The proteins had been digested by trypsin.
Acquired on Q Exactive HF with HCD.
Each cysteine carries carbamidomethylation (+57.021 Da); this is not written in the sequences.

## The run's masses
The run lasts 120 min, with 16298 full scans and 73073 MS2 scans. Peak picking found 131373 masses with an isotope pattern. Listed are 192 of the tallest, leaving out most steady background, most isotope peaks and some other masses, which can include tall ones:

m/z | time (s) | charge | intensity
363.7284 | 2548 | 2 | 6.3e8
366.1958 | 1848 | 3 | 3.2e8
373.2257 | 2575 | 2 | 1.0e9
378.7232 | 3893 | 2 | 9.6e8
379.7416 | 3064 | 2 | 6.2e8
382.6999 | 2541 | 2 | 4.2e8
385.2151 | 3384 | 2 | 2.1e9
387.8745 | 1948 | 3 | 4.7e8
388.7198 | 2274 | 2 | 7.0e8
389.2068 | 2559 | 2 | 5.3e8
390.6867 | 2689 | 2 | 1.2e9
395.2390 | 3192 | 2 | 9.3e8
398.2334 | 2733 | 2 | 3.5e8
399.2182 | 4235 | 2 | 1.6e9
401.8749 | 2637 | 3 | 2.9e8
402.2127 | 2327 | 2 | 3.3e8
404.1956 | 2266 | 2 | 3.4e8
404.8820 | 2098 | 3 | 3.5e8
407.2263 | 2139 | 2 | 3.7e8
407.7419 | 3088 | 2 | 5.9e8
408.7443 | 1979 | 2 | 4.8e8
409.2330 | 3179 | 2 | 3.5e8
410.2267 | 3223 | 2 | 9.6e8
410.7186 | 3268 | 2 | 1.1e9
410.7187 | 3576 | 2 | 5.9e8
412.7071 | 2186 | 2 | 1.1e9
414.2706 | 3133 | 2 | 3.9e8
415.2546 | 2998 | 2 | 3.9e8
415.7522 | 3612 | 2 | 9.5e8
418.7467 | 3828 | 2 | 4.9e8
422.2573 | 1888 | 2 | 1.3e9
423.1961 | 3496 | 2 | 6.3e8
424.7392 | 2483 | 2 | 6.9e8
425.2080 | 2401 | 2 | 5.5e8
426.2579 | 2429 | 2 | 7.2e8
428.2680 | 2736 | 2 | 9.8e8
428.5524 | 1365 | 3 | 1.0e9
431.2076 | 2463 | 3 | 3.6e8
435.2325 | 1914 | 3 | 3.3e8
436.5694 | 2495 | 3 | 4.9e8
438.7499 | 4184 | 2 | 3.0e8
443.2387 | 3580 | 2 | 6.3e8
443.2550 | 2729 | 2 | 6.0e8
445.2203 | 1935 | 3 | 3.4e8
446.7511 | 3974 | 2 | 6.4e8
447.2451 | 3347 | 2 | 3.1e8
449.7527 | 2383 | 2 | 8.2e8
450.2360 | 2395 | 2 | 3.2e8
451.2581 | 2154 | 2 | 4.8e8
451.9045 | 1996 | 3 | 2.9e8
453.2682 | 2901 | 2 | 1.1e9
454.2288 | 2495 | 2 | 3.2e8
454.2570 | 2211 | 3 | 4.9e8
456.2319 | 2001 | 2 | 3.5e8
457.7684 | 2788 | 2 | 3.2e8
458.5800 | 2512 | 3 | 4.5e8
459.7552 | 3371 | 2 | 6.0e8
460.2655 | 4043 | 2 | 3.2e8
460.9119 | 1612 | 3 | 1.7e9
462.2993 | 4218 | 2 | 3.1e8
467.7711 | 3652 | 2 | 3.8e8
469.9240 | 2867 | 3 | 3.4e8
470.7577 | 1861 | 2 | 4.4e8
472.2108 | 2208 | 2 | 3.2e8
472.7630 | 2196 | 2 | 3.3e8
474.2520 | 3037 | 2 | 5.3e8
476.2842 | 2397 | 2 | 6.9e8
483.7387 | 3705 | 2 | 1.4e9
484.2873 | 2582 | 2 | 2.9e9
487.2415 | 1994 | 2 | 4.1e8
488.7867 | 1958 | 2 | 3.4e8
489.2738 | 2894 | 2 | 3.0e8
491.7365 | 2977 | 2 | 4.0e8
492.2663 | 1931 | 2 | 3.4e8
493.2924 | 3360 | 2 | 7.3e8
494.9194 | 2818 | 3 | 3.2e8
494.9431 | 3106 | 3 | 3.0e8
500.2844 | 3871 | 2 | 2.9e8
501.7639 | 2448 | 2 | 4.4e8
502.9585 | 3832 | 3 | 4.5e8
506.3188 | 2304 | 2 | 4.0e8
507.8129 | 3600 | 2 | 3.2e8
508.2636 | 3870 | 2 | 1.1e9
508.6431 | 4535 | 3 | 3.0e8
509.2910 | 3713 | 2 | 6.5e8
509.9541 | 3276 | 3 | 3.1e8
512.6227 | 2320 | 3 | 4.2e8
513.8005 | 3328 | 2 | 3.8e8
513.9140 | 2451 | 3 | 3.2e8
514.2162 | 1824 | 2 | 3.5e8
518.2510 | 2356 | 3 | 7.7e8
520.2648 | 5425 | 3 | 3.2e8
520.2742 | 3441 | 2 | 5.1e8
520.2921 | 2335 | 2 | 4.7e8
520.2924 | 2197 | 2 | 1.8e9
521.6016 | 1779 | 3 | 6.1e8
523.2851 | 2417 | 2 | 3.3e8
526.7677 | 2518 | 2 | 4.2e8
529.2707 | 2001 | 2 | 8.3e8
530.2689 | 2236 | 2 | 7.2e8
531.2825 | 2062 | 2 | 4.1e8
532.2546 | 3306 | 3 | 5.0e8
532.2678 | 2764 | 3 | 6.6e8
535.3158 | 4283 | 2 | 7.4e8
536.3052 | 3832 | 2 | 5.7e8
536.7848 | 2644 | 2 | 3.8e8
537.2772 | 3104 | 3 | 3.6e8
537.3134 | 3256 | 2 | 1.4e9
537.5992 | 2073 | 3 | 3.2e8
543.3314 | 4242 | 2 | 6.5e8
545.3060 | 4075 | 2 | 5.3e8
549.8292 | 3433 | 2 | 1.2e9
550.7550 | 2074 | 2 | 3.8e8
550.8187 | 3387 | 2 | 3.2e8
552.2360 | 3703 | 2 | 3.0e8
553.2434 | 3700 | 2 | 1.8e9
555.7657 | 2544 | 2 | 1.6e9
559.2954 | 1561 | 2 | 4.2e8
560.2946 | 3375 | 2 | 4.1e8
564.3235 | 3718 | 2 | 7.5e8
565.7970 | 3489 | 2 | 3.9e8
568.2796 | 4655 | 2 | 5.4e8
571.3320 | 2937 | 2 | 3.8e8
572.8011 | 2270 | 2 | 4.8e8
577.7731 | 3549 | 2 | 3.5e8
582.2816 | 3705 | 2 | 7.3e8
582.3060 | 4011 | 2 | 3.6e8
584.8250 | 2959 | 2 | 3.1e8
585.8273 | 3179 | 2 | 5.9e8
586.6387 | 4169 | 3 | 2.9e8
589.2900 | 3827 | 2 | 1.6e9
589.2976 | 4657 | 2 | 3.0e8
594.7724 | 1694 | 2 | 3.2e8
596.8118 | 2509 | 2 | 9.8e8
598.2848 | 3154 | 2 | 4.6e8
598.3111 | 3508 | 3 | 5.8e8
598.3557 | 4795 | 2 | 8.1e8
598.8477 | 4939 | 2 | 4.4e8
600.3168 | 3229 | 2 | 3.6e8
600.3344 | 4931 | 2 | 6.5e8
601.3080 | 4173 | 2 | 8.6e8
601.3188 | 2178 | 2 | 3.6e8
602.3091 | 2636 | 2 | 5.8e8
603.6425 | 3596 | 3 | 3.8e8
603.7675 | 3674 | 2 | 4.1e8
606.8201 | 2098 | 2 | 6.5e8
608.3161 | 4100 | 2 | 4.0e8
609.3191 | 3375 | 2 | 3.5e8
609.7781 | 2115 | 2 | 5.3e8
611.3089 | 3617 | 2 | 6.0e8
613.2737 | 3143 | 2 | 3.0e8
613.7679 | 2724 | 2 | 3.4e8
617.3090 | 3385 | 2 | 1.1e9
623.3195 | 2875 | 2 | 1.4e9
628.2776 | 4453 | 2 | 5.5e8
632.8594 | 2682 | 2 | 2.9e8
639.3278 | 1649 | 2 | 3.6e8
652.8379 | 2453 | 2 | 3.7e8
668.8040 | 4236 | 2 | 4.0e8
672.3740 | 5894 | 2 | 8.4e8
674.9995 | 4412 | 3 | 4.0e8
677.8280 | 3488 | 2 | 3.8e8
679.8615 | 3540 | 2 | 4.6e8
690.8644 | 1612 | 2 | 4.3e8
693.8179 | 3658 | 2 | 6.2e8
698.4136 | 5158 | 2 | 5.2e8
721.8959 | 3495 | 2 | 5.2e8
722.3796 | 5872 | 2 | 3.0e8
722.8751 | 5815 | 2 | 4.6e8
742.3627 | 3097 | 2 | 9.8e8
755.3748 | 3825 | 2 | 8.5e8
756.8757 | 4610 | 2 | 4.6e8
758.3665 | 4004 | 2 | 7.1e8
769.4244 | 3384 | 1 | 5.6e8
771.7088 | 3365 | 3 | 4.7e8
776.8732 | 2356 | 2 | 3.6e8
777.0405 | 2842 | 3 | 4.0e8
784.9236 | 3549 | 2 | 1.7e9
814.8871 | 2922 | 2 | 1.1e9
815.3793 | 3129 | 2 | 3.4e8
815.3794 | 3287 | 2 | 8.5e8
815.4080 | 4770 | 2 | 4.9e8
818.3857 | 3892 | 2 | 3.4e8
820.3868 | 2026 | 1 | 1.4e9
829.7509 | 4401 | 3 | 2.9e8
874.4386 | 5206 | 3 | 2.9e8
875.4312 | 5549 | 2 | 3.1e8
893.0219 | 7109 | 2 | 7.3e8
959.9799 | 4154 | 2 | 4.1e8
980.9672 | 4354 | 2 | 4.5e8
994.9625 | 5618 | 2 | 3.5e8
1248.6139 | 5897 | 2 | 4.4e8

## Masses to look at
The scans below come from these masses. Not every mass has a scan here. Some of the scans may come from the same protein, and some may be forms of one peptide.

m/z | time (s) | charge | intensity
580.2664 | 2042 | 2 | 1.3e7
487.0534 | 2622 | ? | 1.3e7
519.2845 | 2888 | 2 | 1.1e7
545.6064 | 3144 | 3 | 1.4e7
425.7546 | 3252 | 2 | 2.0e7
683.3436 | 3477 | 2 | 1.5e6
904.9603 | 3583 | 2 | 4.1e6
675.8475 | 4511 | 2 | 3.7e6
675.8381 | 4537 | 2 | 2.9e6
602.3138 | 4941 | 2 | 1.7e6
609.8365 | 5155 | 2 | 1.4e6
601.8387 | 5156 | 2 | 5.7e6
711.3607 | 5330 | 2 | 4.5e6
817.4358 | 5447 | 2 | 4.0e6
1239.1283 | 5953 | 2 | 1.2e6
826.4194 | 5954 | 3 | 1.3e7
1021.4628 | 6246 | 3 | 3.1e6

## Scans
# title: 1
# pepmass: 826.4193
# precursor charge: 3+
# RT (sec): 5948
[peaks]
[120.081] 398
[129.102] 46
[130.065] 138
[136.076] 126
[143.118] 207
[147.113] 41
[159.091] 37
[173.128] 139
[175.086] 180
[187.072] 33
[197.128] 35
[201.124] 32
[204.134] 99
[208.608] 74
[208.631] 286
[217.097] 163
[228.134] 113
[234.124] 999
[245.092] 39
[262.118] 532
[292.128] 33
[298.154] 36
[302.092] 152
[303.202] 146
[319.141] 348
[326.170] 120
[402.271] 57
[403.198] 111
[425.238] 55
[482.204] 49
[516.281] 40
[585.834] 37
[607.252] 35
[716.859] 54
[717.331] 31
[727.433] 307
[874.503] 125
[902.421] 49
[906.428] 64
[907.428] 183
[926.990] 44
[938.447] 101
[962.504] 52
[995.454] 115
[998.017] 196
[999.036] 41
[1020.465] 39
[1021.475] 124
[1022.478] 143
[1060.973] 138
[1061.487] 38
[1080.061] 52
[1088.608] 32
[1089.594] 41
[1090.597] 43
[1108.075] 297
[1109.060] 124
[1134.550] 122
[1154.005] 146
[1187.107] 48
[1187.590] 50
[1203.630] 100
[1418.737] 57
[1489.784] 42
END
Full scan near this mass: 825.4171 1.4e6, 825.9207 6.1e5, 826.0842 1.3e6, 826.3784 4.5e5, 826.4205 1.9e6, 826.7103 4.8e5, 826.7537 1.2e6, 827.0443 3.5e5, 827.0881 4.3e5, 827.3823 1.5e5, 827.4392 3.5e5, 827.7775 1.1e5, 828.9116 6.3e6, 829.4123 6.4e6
Match: NFGYAASYLASKDDVFPVEVVGK selected as M+1 - high
Source protein: Cell division protein FtsA (ftsA, A0A3S6QPR8, Liquorilactobacillus hordei)
What each peak is: F immonium (120.081), y1-H2O (129.102), Y immonium (136.076), y1 (147.113), internal PV (197.128), y2 (204.134), a2 (234.124), b2-NH3 (245.092), b2 (262.118), internal GYA (292.128), y3 (303.202), b3 (319.141), internal PVE (326.170), y4 (402.271), internal PVEV (425.238), b4 (482.204), b6-NH3 (607.252), y7 (727.433), y8 (874.503), y17++ (926.990), y18++ (962.504), y19++ (998.017), y10 (1088.608), y21++ (1108.075), y11 (1203.630), y13 (1418.737), y14 (1489.784)

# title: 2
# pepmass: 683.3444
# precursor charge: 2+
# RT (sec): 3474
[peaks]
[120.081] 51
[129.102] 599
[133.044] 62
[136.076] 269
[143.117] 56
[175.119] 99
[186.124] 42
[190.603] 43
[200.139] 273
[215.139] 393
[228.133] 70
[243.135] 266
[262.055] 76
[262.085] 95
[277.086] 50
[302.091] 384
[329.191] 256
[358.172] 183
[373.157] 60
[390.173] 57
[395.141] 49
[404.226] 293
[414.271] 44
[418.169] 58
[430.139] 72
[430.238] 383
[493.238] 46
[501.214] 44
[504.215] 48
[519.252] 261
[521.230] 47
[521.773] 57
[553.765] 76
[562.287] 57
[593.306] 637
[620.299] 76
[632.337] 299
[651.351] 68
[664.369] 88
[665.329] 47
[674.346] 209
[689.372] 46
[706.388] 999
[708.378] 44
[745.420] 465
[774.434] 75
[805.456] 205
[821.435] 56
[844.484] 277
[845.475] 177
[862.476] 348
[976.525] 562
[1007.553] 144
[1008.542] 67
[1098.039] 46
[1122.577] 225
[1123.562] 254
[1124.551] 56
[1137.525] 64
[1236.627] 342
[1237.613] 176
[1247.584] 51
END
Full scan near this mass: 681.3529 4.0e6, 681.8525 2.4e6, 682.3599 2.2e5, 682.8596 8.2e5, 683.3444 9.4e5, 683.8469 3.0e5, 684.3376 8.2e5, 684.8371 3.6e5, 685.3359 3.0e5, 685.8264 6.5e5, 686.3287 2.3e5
Match: LEM[+15.9949]NGVLYTGPR - high
Source protein: Cell division protein FtsA (ftsA, A0A3S6QPR8, Liquorilactobacillus hordei)
What each peak is: Y immonium (136.076), y1 (175.119), a2 (215.139), b2 (243.135), internal M[+15.9949]N (262.085), internal EM[+15.9949] (277.086), y3 (329.191), b3 (390.173), y4 (430.238), b4 (504.215), y10-NH3++ (553.765), y10++ (562.287), y5 (593.306), parent-CH4SO++ (651.351), parent-H2O++ (674.346), y6-NH3 (689.372), y6 (706.388), y7 (805.456), y8-H2O (844.484), y8 (862.476), y9 (976.525), y10 (1123.562)
Probably co-isolated: KNDYVLIDTAGR, charge 2, m/z 682.86; its peaks: b3 (358.172), y4 (404.226), y5 (519.252), y6 (632.337), y7 (745.420), y9 (1007.553), y10 (1122.577), y11 (1236.627)

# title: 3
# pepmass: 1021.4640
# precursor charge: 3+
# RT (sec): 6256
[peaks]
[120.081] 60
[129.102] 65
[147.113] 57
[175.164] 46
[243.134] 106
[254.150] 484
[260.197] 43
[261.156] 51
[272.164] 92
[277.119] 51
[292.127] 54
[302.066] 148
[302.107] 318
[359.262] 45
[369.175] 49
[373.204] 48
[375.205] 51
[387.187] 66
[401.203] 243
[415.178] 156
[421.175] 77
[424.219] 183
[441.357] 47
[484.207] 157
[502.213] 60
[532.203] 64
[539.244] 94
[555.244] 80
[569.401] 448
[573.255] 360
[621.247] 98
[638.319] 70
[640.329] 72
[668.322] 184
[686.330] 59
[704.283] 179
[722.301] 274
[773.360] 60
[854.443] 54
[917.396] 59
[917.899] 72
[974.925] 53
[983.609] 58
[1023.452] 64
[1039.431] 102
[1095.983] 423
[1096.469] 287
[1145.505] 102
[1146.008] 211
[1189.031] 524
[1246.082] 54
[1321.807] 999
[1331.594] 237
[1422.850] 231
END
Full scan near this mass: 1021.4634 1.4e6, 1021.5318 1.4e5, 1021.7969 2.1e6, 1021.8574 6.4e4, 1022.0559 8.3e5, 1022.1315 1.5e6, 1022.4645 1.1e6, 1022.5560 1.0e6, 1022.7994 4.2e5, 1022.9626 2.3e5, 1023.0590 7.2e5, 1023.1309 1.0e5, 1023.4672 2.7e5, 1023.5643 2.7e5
Match: ASLEGDISVIEDNVEDDTHEQQVDYNK - high
Source protein: Cell division protein FtsA (ftsA, A0A3S6QPR8, Liquorilactobacillus hordei)
What each peak is: y1-H2O (129.102), y1 (147.113), internal LE (243.134), b3-H2O (254.150), y2 (261.156), b3 (272.164), internal SLEG (387.187), b4 (401.203), y3 (424.219), y4 (539.244), b6-H2O (555.244), b6 (573.255), y5 (638.319), b7-H2O (668.322), b7 (686.330), b8 (773.360), y15++ (917.396), y15++ iso1 (917.899), y16++ (974.925), y17++ (1039.431), y18++ (1095.983), y19++ (1145.505), y19++ iso1 (1146.008), y20++ (1189.031), y23++ (1331.594)
Probably co-isolated: SGFEEATPIQAETIPLVLK, charge 2, m/z 1022.06; its peaks: y2 (260.197), b3 (292.127), y3 (359.262), b4 (421.175), y5 (569.401), b7 (722.301), y9 (983.609), y12 (1321.807), y13 (1422.850)

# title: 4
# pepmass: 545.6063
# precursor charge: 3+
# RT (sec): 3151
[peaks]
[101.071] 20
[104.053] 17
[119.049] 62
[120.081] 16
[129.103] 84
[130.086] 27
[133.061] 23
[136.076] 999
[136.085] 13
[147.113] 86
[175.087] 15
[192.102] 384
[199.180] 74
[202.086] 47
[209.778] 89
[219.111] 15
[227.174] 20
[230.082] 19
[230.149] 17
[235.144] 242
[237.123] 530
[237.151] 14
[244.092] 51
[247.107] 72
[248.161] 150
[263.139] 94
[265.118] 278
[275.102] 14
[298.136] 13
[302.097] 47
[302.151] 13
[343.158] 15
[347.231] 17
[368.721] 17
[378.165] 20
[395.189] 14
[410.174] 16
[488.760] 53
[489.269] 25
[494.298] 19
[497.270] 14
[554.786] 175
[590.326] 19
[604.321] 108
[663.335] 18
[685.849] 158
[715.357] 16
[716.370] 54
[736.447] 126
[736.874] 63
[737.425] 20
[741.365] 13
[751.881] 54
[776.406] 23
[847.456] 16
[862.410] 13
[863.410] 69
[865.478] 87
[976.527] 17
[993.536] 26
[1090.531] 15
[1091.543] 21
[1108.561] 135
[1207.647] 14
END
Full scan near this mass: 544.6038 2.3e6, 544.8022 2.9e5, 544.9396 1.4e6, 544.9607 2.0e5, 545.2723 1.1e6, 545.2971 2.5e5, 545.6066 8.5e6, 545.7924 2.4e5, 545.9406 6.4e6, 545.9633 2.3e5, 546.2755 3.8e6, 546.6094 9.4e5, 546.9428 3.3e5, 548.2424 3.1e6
Match: YTYVDQEGGKFVTK - high
Source protein: Cell division protein FtsA (ftsA, A0A3S6QPR8, Liquorilactobacillus hordei)
What each peak is: Q immonium (101.071), F immonium (120.081), y1-H2O (129.103), y1-NH3 (130.086), Y immonium (136.076), y1 (147.113), y2-H2O (230.149), internal YV-CO (235.144), a2 (237.123), internal DQ (244.092), b2-H2O (247.107), y2 (248.161), internal YV (263.139), b2 (265.118), y3 (347.231), y7++ (368.721), internal YVD (378.165), b3-H2O (410.174), y9-NH3++ (488.760), y4 (494.298), y9++ (497.270), y10++ (554.786), y11++ (604.321), y12++ (685.849), y7 (736.447), y8-H2O (847.456), y8 (865.478), y9-NH3 (976.527), y9 (993.536), y10-NH3 (1091.543), y10 (1108.561), y11 (1207.647)

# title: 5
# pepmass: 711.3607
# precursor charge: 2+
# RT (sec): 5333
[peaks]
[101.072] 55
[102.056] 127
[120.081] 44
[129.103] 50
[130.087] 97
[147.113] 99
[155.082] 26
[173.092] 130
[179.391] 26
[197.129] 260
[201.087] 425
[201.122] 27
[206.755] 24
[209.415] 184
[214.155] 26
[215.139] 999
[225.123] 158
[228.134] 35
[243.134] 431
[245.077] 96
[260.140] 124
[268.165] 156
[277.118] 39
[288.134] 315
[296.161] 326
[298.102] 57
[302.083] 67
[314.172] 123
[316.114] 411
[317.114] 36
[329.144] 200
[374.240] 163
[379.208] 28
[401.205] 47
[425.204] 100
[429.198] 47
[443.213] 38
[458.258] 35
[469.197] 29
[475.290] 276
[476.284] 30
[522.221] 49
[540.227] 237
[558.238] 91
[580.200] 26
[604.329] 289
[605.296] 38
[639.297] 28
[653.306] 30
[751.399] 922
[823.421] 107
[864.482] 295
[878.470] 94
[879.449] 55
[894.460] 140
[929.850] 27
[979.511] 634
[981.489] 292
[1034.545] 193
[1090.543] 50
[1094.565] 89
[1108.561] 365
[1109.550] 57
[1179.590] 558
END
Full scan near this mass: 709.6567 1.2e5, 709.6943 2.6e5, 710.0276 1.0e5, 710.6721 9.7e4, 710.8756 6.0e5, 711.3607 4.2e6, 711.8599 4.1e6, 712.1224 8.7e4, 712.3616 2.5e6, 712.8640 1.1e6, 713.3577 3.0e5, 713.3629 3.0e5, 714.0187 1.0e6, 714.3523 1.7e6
Match: ELAEDIFETNIK - high
Source protein: Cell division protein FtsA (ftsA, A0A3S6QPR8, Liquorilactobacillus hordei)
What each peak is: a1 (102.056), F immonium (120.081), y1-H2O (129.103), y1-NH3 (130.087), y1 (147.113), a2 (215.139), b2-H2O (225.123), internal NI (228.134), b2 (243.134), internal ED (245.077), internal FE (277.118), b3-H2O (296.161), internal AED-H2O (298.102), b3 (314.172), internal AED (316.114), y3 (374.240), b4-H2O (425.204), internal LAED (429.198), b4 (443.213), y4-NH3 (458.258), y4 (475.290), b5-H2O (540.227), b5 (558.238), y5 (604.329), b6-H2O (653.306), y6 (751.399), y7 (864.482), y8 (979.511), y9-H2O (1090.543), y9 (1108.561), y10 (1179.590)
Probably co-isolated: AEQLSALADEFTK, charge 2, m/z 711.86; its peaks: b2 (201.087), b3 (329.144), y5 (639.297), y7 (823.421), y8 (894.460), y9 (981.489)

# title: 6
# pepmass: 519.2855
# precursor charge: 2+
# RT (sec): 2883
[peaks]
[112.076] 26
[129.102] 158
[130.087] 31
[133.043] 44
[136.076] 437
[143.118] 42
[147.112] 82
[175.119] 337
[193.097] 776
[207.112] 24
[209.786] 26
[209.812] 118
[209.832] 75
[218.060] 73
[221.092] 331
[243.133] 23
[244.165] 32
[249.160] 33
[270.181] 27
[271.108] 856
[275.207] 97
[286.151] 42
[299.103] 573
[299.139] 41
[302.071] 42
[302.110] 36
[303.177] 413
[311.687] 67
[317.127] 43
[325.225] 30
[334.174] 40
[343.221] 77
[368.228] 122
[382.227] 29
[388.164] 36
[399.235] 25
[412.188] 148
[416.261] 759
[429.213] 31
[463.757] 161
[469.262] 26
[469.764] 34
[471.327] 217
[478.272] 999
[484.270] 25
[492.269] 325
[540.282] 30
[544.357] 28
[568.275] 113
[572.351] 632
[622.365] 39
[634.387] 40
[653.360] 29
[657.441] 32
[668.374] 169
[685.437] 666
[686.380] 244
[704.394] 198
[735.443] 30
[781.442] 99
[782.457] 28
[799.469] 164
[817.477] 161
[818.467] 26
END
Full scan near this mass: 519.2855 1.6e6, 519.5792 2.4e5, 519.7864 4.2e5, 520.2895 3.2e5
Match: no peptide assigned

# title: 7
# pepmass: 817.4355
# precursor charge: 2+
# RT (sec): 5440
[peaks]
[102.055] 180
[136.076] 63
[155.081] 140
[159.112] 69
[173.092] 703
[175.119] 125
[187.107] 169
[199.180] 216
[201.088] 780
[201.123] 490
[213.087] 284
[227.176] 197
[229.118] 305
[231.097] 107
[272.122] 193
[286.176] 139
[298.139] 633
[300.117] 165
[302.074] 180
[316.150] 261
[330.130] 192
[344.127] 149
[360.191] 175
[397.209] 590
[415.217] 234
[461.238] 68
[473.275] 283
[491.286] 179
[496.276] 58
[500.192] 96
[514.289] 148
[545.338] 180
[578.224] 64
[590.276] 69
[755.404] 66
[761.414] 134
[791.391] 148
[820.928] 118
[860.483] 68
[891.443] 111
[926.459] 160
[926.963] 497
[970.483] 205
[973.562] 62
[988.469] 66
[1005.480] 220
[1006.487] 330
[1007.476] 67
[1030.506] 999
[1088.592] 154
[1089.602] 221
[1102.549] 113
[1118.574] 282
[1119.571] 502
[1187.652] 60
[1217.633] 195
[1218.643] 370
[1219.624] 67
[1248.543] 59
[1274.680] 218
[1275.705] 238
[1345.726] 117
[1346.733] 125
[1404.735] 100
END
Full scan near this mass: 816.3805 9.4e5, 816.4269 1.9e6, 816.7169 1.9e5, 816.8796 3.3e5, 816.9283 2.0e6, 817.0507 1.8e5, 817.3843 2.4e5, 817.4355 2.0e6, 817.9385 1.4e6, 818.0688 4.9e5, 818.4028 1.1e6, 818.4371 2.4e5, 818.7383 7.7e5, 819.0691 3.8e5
Match: DISVVLNTSLENAEK selected as M+2 - high
Source protein: Cell division protein FtsA (ftsA, A0A3S6QPR8, Liquorilactobacillus hordei)
What each peak is: E immonium (102.055), a2 (201.123), b2 (229.118), internal SVV (286.176), b3-H2O (298.139), b3 (316.150), b4-H2O (397.209), b4 (415.217), y4 (461.238), b5-H2O (496.276), b5 (514.289), y5 (590.276), y8 (891.443), y9-NH3 (988.469), y9 (1005.480), y9 iso1 (1006.487), y10 (1118.574), y10 iso1 (1119.571), y11 (1217.633), y11 iso1 (1218.643)

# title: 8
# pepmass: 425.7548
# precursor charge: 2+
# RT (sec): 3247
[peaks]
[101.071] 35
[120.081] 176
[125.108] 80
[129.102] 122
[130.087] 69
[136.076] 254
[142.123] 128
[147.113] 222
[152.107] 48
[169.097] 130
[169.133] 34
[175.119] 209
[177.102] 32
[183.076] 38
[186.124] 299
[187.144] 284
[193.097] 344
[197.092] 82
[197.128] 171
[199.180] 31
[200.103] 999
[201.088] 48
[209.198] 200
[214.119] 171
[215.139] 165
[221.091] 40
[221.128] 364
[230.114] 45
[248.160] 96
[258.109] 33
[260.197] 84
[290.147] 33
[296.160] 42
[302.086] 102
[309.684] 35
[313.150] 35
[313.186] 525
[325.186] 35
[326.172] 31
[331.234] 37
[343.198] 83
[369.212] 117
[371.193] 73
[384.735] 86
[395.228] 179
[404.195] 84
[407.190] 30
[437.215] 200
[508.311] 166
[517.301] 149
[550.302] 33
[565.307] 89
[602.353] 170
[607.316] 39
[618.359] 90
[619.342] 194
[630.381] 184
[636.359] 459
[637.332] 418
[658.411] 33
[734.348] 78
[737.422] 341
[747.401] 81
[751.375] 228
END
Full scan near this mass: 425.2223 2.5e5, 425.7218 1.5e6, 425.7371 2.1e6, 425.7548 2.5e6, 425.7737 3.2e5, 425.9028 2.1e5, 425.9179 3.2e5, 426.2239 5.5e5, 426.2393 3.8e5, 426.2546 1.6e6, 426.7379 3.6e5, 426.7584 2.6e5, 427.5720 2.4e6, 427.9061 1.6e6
Match: LTQIFTK - high
Source protein: Cell division protein FtsA (ftsA, A0A3S6QPR8, Liquorilactobacillus hordei)
What each peak is: Q immonium (101.071), F immonium (120.081), y1-H2O (129.102), y1-NH3 (130.087), y1 (147.113), a2 (187.144), b2-H2O (197.128), b2 (215.139), y2 (248.160), y5-H2O++ (309.684), b3-H2O (325.186), b3-NH3 (326.172), b3 (343.198), y6++ (369.212), y3 (395.228), y4 (508.311), y5-H2O (618.359), y5-NH3 (619.342), y6 (737.422)

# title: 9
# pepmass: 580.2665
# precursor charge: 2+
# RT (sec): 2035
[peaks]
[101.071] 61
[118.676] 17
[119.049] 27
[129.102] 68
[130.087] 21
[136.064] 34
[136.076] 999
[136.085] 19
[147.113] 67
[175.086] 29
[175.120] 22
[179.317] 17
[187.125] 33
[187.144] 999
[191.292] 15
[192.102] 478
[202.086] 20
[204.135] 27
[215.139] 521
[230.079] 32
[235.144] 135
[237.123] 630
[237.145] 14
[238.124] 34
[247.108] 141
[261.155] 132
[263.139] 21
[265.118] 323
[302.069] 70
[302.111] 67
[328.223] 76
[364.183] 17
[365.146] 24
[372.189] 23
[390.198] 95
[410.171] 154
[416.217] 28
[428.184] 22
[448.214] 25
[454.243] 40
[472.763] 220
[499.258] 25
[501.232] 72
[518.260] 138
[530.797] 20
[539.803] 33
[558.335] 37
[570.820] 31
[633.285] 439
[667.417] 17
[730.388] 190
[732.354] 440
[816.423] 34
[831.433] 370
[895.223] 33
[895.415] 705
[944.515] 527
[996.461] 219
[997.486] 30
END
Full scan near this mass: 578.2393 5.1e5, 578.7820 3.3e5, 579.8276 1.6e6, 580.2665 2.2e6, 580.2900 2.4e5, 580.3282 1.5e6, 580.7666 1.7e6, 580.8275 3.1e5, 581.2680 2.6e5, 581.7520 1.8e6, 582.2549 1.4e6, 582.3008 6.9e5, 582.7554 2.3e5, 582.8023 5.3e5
Relative to scan 4, the neutral mass is about 475.28 Da lighter. The peaks in common include scan 4's b2 and y1. Shifted by that mass, divided by the ion's charge: that scan's y8 to 390.198 (y4 here), y9 to 518.260 (y5 here), y10 to 633.285 (y6 here), y11 to 732.354 (y7 here), y12++ to 448.214 (y8++ here).
Match: YTYVDQEGGK - high
Source protein: Cell division protein FtsA (ftsA, A0A3S6QPR8, Liquorilactobacillus hordei)
What each peak is: Q immonium (101.071), y1-H2O (129.102), y1-NH3 (130.087), Y immonium (136.076), y1 (147.113), y2 (204.135), internal YV-CO (235.144), a2 (237.123), b2-H2O (247.108), y3 (261.155), internal YV (263.139), b2 (265.118), y4-H2O (372.189), y4 (390.198), b3-H2O (410.171), b3 (428.184), y8++ (448.214), y5-NH3 (501.232), y5 (518.260), y6 (633.285), y7 (732.354), y8 (895.415), y9 (996.461)
Probably co-isolated: TILTGDRPTGK, charge 2, m/z 579.83; its peaks: b2 (215.139), b3 (328.223), y5 (558.335), y7 (730.388), y8 (831.433), y9 (944.515)

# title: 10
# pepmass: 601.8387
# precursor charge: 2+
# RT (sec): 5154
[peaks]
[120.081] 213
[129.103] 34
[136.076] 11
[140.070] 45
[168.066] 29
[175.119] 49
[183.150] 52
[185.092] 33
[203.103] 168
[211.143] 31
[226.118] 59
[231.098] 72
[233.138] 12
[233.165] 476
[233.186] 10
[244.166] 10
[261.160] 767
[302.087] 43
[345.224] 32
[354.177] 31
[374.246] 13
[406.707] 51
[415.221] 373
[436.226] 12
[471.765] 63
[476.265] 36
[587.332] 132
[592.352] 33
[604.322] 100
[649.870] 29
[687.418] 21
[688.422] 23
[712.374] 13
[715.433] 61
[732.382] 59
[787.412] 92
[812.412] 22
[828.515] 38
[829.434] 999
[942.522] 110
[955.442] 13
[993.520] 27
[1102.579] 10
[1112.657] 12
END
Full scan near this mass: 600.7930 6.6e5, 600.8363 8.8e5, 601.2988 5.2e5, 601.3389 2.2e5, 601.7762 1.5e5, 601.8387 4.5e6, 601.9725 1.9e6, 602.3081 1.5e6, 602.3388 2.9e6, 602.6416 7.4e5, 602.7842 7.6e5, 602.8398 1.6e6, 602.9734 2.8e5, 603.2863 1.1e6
Match: LFIPQQMGLR - high
Source protein: Cell division protein FtsA (ftsA, A0A3S6QPR8, Liquorilactobacillus hordei)
What each peak is: F immonium (120.081), y1 (175.119), internal IP-CO (183.150), internal IP (211.143), internal PQ (226.118), a2 (233.165), b2 (261.160), y3 (345.224), internal PQQ (354.177), b3 (374.246), y7-NH3++ (406.707), y7++ (415.221), y8++ (471.765), y4 (476.265), y5 (604.322), y6 (732.382), y7-NH3 (812.412), y7 (829.434), y8 (942.522)
Probably co-isolated: TEGSMDAGNLLKPMLAR, charge 3, m/z 601.97; its peaks: b2 (231.098), y5 (587.332), y6 (715.433), y7 (828.515), y10 (1112.657)

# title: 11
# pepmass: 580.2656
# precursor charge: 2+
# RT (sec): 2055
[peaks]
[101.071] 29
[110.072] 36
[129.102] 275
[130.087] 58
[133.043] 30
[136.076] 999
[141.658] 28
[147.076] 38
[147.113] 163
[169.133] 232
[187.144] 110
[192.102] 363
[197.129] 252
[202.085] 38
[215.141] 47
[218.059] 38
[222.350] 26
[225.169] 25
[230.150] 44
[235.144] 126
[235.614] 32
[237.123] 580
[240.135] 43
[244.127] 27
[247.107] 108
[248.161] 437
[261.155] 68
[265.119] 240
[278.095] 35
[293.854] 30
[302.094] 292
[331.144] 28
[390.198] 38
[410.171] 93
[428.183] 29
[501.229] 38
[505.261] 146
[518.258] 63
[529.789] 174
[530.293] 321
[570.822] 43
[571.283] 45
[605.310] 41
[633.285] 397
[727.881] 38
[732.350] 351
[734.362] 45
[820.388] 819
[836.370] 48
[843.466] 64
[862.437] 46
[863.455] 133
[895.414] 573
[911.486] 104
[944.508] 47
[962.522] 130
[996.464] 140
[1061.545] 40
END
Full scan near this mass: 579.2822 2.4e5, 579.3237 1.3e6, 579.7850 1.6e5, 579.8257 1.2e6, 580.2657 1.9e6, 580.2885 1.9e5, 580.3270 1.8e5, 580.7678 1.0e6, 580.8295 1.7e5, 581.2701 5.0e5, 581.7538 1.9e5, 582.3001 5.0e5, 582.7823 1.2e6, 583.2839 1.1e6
Same precursor as scan 9 and at about the same time. The peaks in common include that scan's y1, y3, y4, y5, y6, y7, y8 and y9.
Match: YTYVDQEGGK - high
Source protein: Cell division protein FtsA (ftsA, A0A3S6QPR8, Liquorilactobacillus hordei)
What each peak is: Q immonium (101.071), y1-H2O (129.102), y1-NH3 (130.087), Y immonium (136.076), y1 (147.113), a2 (237.123), y3-NH3 (244.127), b2-H2O (247.107), y3 (261.155), b2 (265.119), y4 (390.198), b3-H2O (410.171), b3 (428.183), y5-NH3 (501.229), y5 (518.258), y6 (633.285), y7 (732.350), y8 (895.414), y9 (996.464)

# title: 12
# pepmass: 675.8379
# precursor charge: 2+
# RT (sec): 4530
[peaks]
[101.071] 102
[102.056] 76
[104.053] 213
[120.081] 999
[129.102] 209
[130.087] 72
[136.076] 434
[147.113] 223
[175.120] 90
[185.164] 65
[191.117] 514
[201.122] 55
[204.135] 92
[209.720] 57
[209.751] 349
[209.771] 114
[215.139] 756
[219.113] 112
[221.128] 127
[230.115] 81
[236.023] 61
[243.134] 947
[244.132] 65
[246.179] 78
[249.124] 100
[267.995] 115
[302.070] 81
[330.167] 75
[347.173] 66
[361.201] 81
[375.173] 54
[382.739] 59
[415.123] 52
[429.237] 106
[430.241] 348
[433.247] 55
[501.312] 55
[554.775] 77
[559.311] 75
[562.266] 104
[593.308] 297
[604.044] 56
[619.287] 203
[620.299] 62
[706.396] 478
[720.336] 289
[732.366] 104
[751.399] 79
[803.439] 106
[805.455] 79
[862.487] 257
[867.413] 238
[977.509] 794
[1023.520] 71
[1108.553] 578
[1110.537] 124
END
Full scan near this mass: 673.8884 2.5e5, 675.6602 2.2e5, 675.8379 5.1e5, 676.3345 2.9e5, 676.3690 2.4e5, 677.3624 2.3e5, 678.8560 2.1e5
Relative to scan 2, this peptide measures about 15.01 Da lighter. Shared peaks include that scan's b2, y1, y4, y5, y6, y7 and y8. Moved by the same mass, divided by the ion's charge: that scan's y10 to 1108.553, y10++ to 554.775.
Match: LEMN[+0.9840]GVLYTGPR - high
Source protein: Cell division protein FtsA (ftsA, A0A3S6QPR8, Liquorilactobacillus hordei)
What each peak is: E immonium (102.056), M immonium (104.053), Y immonium (136.076), y1 (175.120), a2 (215.139), b2 (243.134), y4 (430.241), internal GVLY (433.247), y10++ (554.775), y5 (593.308), y11++ (619.287), y6 (706.396), y7 (805.455), y8 (862.487), y9 (977.509), y10 (1108.553)

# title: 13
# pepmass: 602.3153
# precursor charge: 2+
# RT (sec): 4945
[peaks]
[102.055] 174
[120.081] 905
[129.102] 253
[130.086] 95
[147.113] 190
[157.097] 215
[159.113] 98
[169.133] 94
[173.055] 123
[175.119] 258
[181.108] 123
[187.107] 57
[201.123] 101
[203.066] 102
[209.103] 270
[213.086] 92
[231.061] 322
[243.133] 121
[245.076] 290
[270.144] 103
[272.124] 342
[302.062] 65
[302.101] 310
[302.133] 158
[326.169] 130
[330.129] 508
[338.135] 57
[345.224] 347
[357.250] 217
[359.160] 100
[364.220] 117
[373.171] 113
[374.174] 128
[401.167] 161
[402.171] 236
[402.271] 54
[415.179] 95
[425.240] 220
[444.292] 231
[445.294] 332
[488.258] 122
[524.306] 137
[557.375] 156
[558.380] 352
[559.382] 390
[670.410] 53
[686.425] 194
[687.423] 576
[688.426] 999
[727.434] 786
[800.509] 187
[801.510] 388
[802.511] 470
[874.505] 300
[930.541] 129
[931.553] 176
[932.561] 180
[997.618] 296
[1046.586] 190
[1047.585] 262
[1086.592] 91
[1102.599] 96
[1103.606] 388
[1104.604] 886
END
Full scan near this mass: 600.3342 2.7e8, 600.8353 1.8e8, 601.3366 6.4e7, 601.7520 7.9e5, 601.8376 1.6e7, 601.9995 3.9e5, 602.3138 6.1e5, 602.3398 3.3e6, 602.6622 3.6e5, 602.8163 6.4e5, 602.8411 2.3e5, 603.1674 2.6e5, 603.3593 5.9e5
Match: DDVFPVEVVGK - high
Source protein: Cell division protein FtsA (ftsA, A0A3S6QPR8, Liquorilactobacillus hordei)
What each peak is: E immonium (102.055), F immonium (120.081), y1-H2O (129.102), y1-NH3 (130.086), y1 (147.113), y2-NH3 (187.107), a2 (203.066), b2 (231.061), a3 (302.133), internal PVE (326.169), b3 (330.129), y7++ (364.220), y4 (402.271), internal PVEV (425.240), internal PVEVV (524.306), y7 (727.434), y8 (874.505)

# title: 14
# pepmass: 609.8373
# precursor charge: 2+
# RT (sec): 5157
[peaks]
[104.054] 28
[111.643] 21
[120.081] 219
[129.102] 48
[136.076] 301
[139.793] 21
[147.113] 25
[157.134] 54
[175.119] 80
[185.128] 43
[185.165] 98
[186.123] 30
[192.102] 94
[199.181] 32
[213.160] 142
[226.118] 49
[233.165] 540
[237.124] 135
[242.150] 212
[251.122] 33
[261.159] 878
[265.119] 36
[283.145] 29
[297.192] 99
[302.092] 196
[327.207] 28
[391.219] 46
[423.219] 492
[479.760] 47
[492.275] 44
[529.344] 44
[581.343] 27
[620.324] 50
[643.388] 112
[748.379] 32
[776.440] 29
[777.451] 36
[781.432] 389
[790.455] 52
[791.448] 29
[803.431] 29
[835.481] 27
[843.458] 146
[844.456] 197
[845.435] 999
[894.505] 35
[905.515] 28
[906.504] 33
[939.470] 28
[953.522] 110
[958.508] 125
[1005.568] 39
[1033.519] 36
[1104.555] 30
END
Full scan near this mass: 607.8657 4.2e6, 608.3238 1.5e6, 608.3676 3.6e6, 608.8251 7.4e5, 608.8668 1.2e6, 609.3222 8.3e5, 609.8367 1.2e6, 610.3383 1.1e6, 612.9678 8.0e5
Relative to scan 10, this peptide measures about 16.00 Da heavier. The peaks in common include that scan's b2 and y1. Moved by the same mass, divided by the ion's charge: scan 10's y5 to 620.324, y6 to 748.379, y7 to 845.435, y7++ to 423.219, y8 to 958.508.
Match: LFIPQQM[+15.9949]GLR - high
Source protein: Cell division protein FtsA (ftsA, A0A3S6QPR8, Liquorilactobacillus hordei)
What each peak is: M immonium (104.054), F immonium (120.081), y1 (175.119), internal PQ (226.118), a2 (233.165), b2 (261.159), y7-CH4SO++ (391.219), y7++ (423.219), y8++ (479.760), b5-H2O (581.343), y5 (620.324), y6 (748.379), y7-CH4SO (781.432), y7 (845.435), y8 (958.508)

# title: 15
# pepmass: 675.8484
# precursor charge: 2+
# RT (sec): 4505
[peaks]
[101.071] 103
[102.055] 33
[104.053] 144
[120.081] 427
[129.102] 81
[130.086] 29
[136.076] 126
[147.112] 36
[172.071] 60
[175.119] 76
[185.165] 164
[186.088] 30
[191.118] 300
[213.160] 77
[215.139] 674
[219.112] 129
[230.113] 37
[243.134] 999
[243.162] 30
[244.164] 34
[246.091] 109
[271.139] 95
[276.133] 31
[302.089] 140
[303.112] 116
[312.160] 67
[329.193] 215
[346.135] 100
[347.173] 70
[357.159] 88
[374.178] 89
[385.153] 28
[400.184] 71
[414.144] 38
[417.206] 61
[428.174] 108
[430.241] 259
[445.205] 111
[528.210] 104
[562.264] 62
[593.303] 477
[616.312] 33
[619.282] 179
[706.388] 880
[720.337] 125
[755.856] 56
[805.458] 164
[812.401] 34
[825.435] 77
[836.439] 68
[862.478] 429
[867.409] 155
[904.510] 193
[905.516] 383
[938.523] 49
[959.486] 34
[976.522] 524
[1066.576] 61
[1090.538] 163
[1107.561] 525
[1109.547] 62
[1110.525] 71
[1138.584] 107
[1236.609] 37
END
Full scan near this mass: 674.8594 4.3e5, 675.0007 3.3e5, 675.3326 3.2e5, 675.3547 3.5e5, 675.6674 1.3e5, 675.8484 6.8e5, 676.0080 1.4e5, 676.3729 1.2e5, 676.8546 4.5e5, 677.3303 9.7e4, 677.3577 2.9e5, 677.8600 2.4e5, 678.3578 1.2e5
Match: LEMNGVLYTGPR selected as M+1 - high
Source protein: Cell division protein FtsA (ftsA, A0A3S6QPR8, Liquorilactobacillus hordei)
What each peak is: E immonium (102.055), M immonium (104.053), Y immonium (136.076), internal NG (172.071), y1 (175.119), internal VL-CO (185.165), internal VL (213.160), a2 (215.139), b2 (243.134), internal MN (246.091), internal NGV (271.139), internal MNG (303.112), y3 (329.193), b3 (374.178), y4 (430.241), b5-NH3 (528.210), y5 (593.303), y6 (706.388), y7 (805.458), y8 (862.478), y9-NH3 (959.486), y9 (976.522), y10-NH3 (1090.538), y10 (1107.561), y11 (1236.609)

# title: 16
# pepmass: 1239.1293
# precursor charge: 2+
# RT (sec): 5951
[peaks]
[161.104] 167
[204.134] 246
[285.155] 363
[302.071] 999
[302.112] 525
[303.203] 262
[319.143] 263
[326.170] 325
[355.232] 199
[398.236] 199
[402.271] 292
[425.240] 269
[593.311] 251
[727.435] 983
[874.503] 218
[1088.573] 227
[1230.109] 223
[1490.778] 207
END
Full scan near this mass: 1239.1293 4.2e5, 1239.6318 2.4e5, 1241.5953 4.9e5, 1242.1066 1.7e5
Match: NFGYAASYLASKDDVFPVEVVGK selected as M+1 - fairly high
Source protein: Cell division protein FtsA (ftsA, A0A3S6QPR8, Liquorilactobacillus hordei)
What each peak is: y2 (204.134), b3-NH3 (302.112), y3 (303.203), b3 (319.143), internal PVE (326.170), y4 (402.271), internal PVEV (425.240), y11-H2O++ (593.311), y7 (727.435), y8 (874.503), parent-NH3++ (1230.109)

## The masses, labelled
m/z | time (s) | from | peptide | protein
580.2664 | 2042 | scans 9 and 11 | YTYVDQEGGK | ftsA
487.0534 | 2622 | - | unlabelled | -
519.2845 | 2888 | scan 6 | unlabelled | -
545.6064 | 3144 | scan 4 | YTYVDQEGGKFVTK | ftsA
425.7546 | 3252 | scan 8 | LTQIFTK | ftsA
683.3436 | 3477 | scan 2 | LEM[+15.9949]NGVLYTGPR | ftsA
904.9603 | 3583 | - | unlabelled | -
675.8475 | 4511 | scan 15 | LEMNGVLYTGPR selected as M+1 | ftsA
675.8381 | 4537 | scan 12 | LEMN[+0.9840]GVLYTGPR | ftsA
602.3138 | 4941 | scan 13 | DDVFPVEVVGK | ftsA
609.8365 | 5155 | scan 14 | LFIPQQM[+15.9949]GLR | ftsA
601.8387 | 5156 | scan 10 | LFIPQQMGLR | ftsA
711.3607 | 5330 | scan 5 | ELAEDIFETNIK | ftsA
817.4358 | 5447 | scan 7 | DISVVLNTSLENAEK selected as M+2 | ftsA
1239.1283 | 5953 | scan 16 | NFGYAASYLASKDDVFPVEVVGK selected as M+1 | ftsA
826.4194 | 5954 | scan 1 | NFGYAASYLASKDDVFPVEVVGK selected as M+1 | ftsA
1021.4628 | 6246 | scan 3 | ASLEGDISVIEDNVEDDTHEQQVDYNK | ftsA

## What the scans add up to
- Scans 1, 2, 3, 4, 5, 7, 8, 9, 10, 11, 12, 13, 14, 15 and 16: 10 peptides of Cell division protein FtsA (ftsA, A0A3S6QPR8, Liquorilactobacillus hordei). These scans cover residues 155-166, 229-257, 261-283, 302-308, 339-360 and 386-412 of its 439 residues.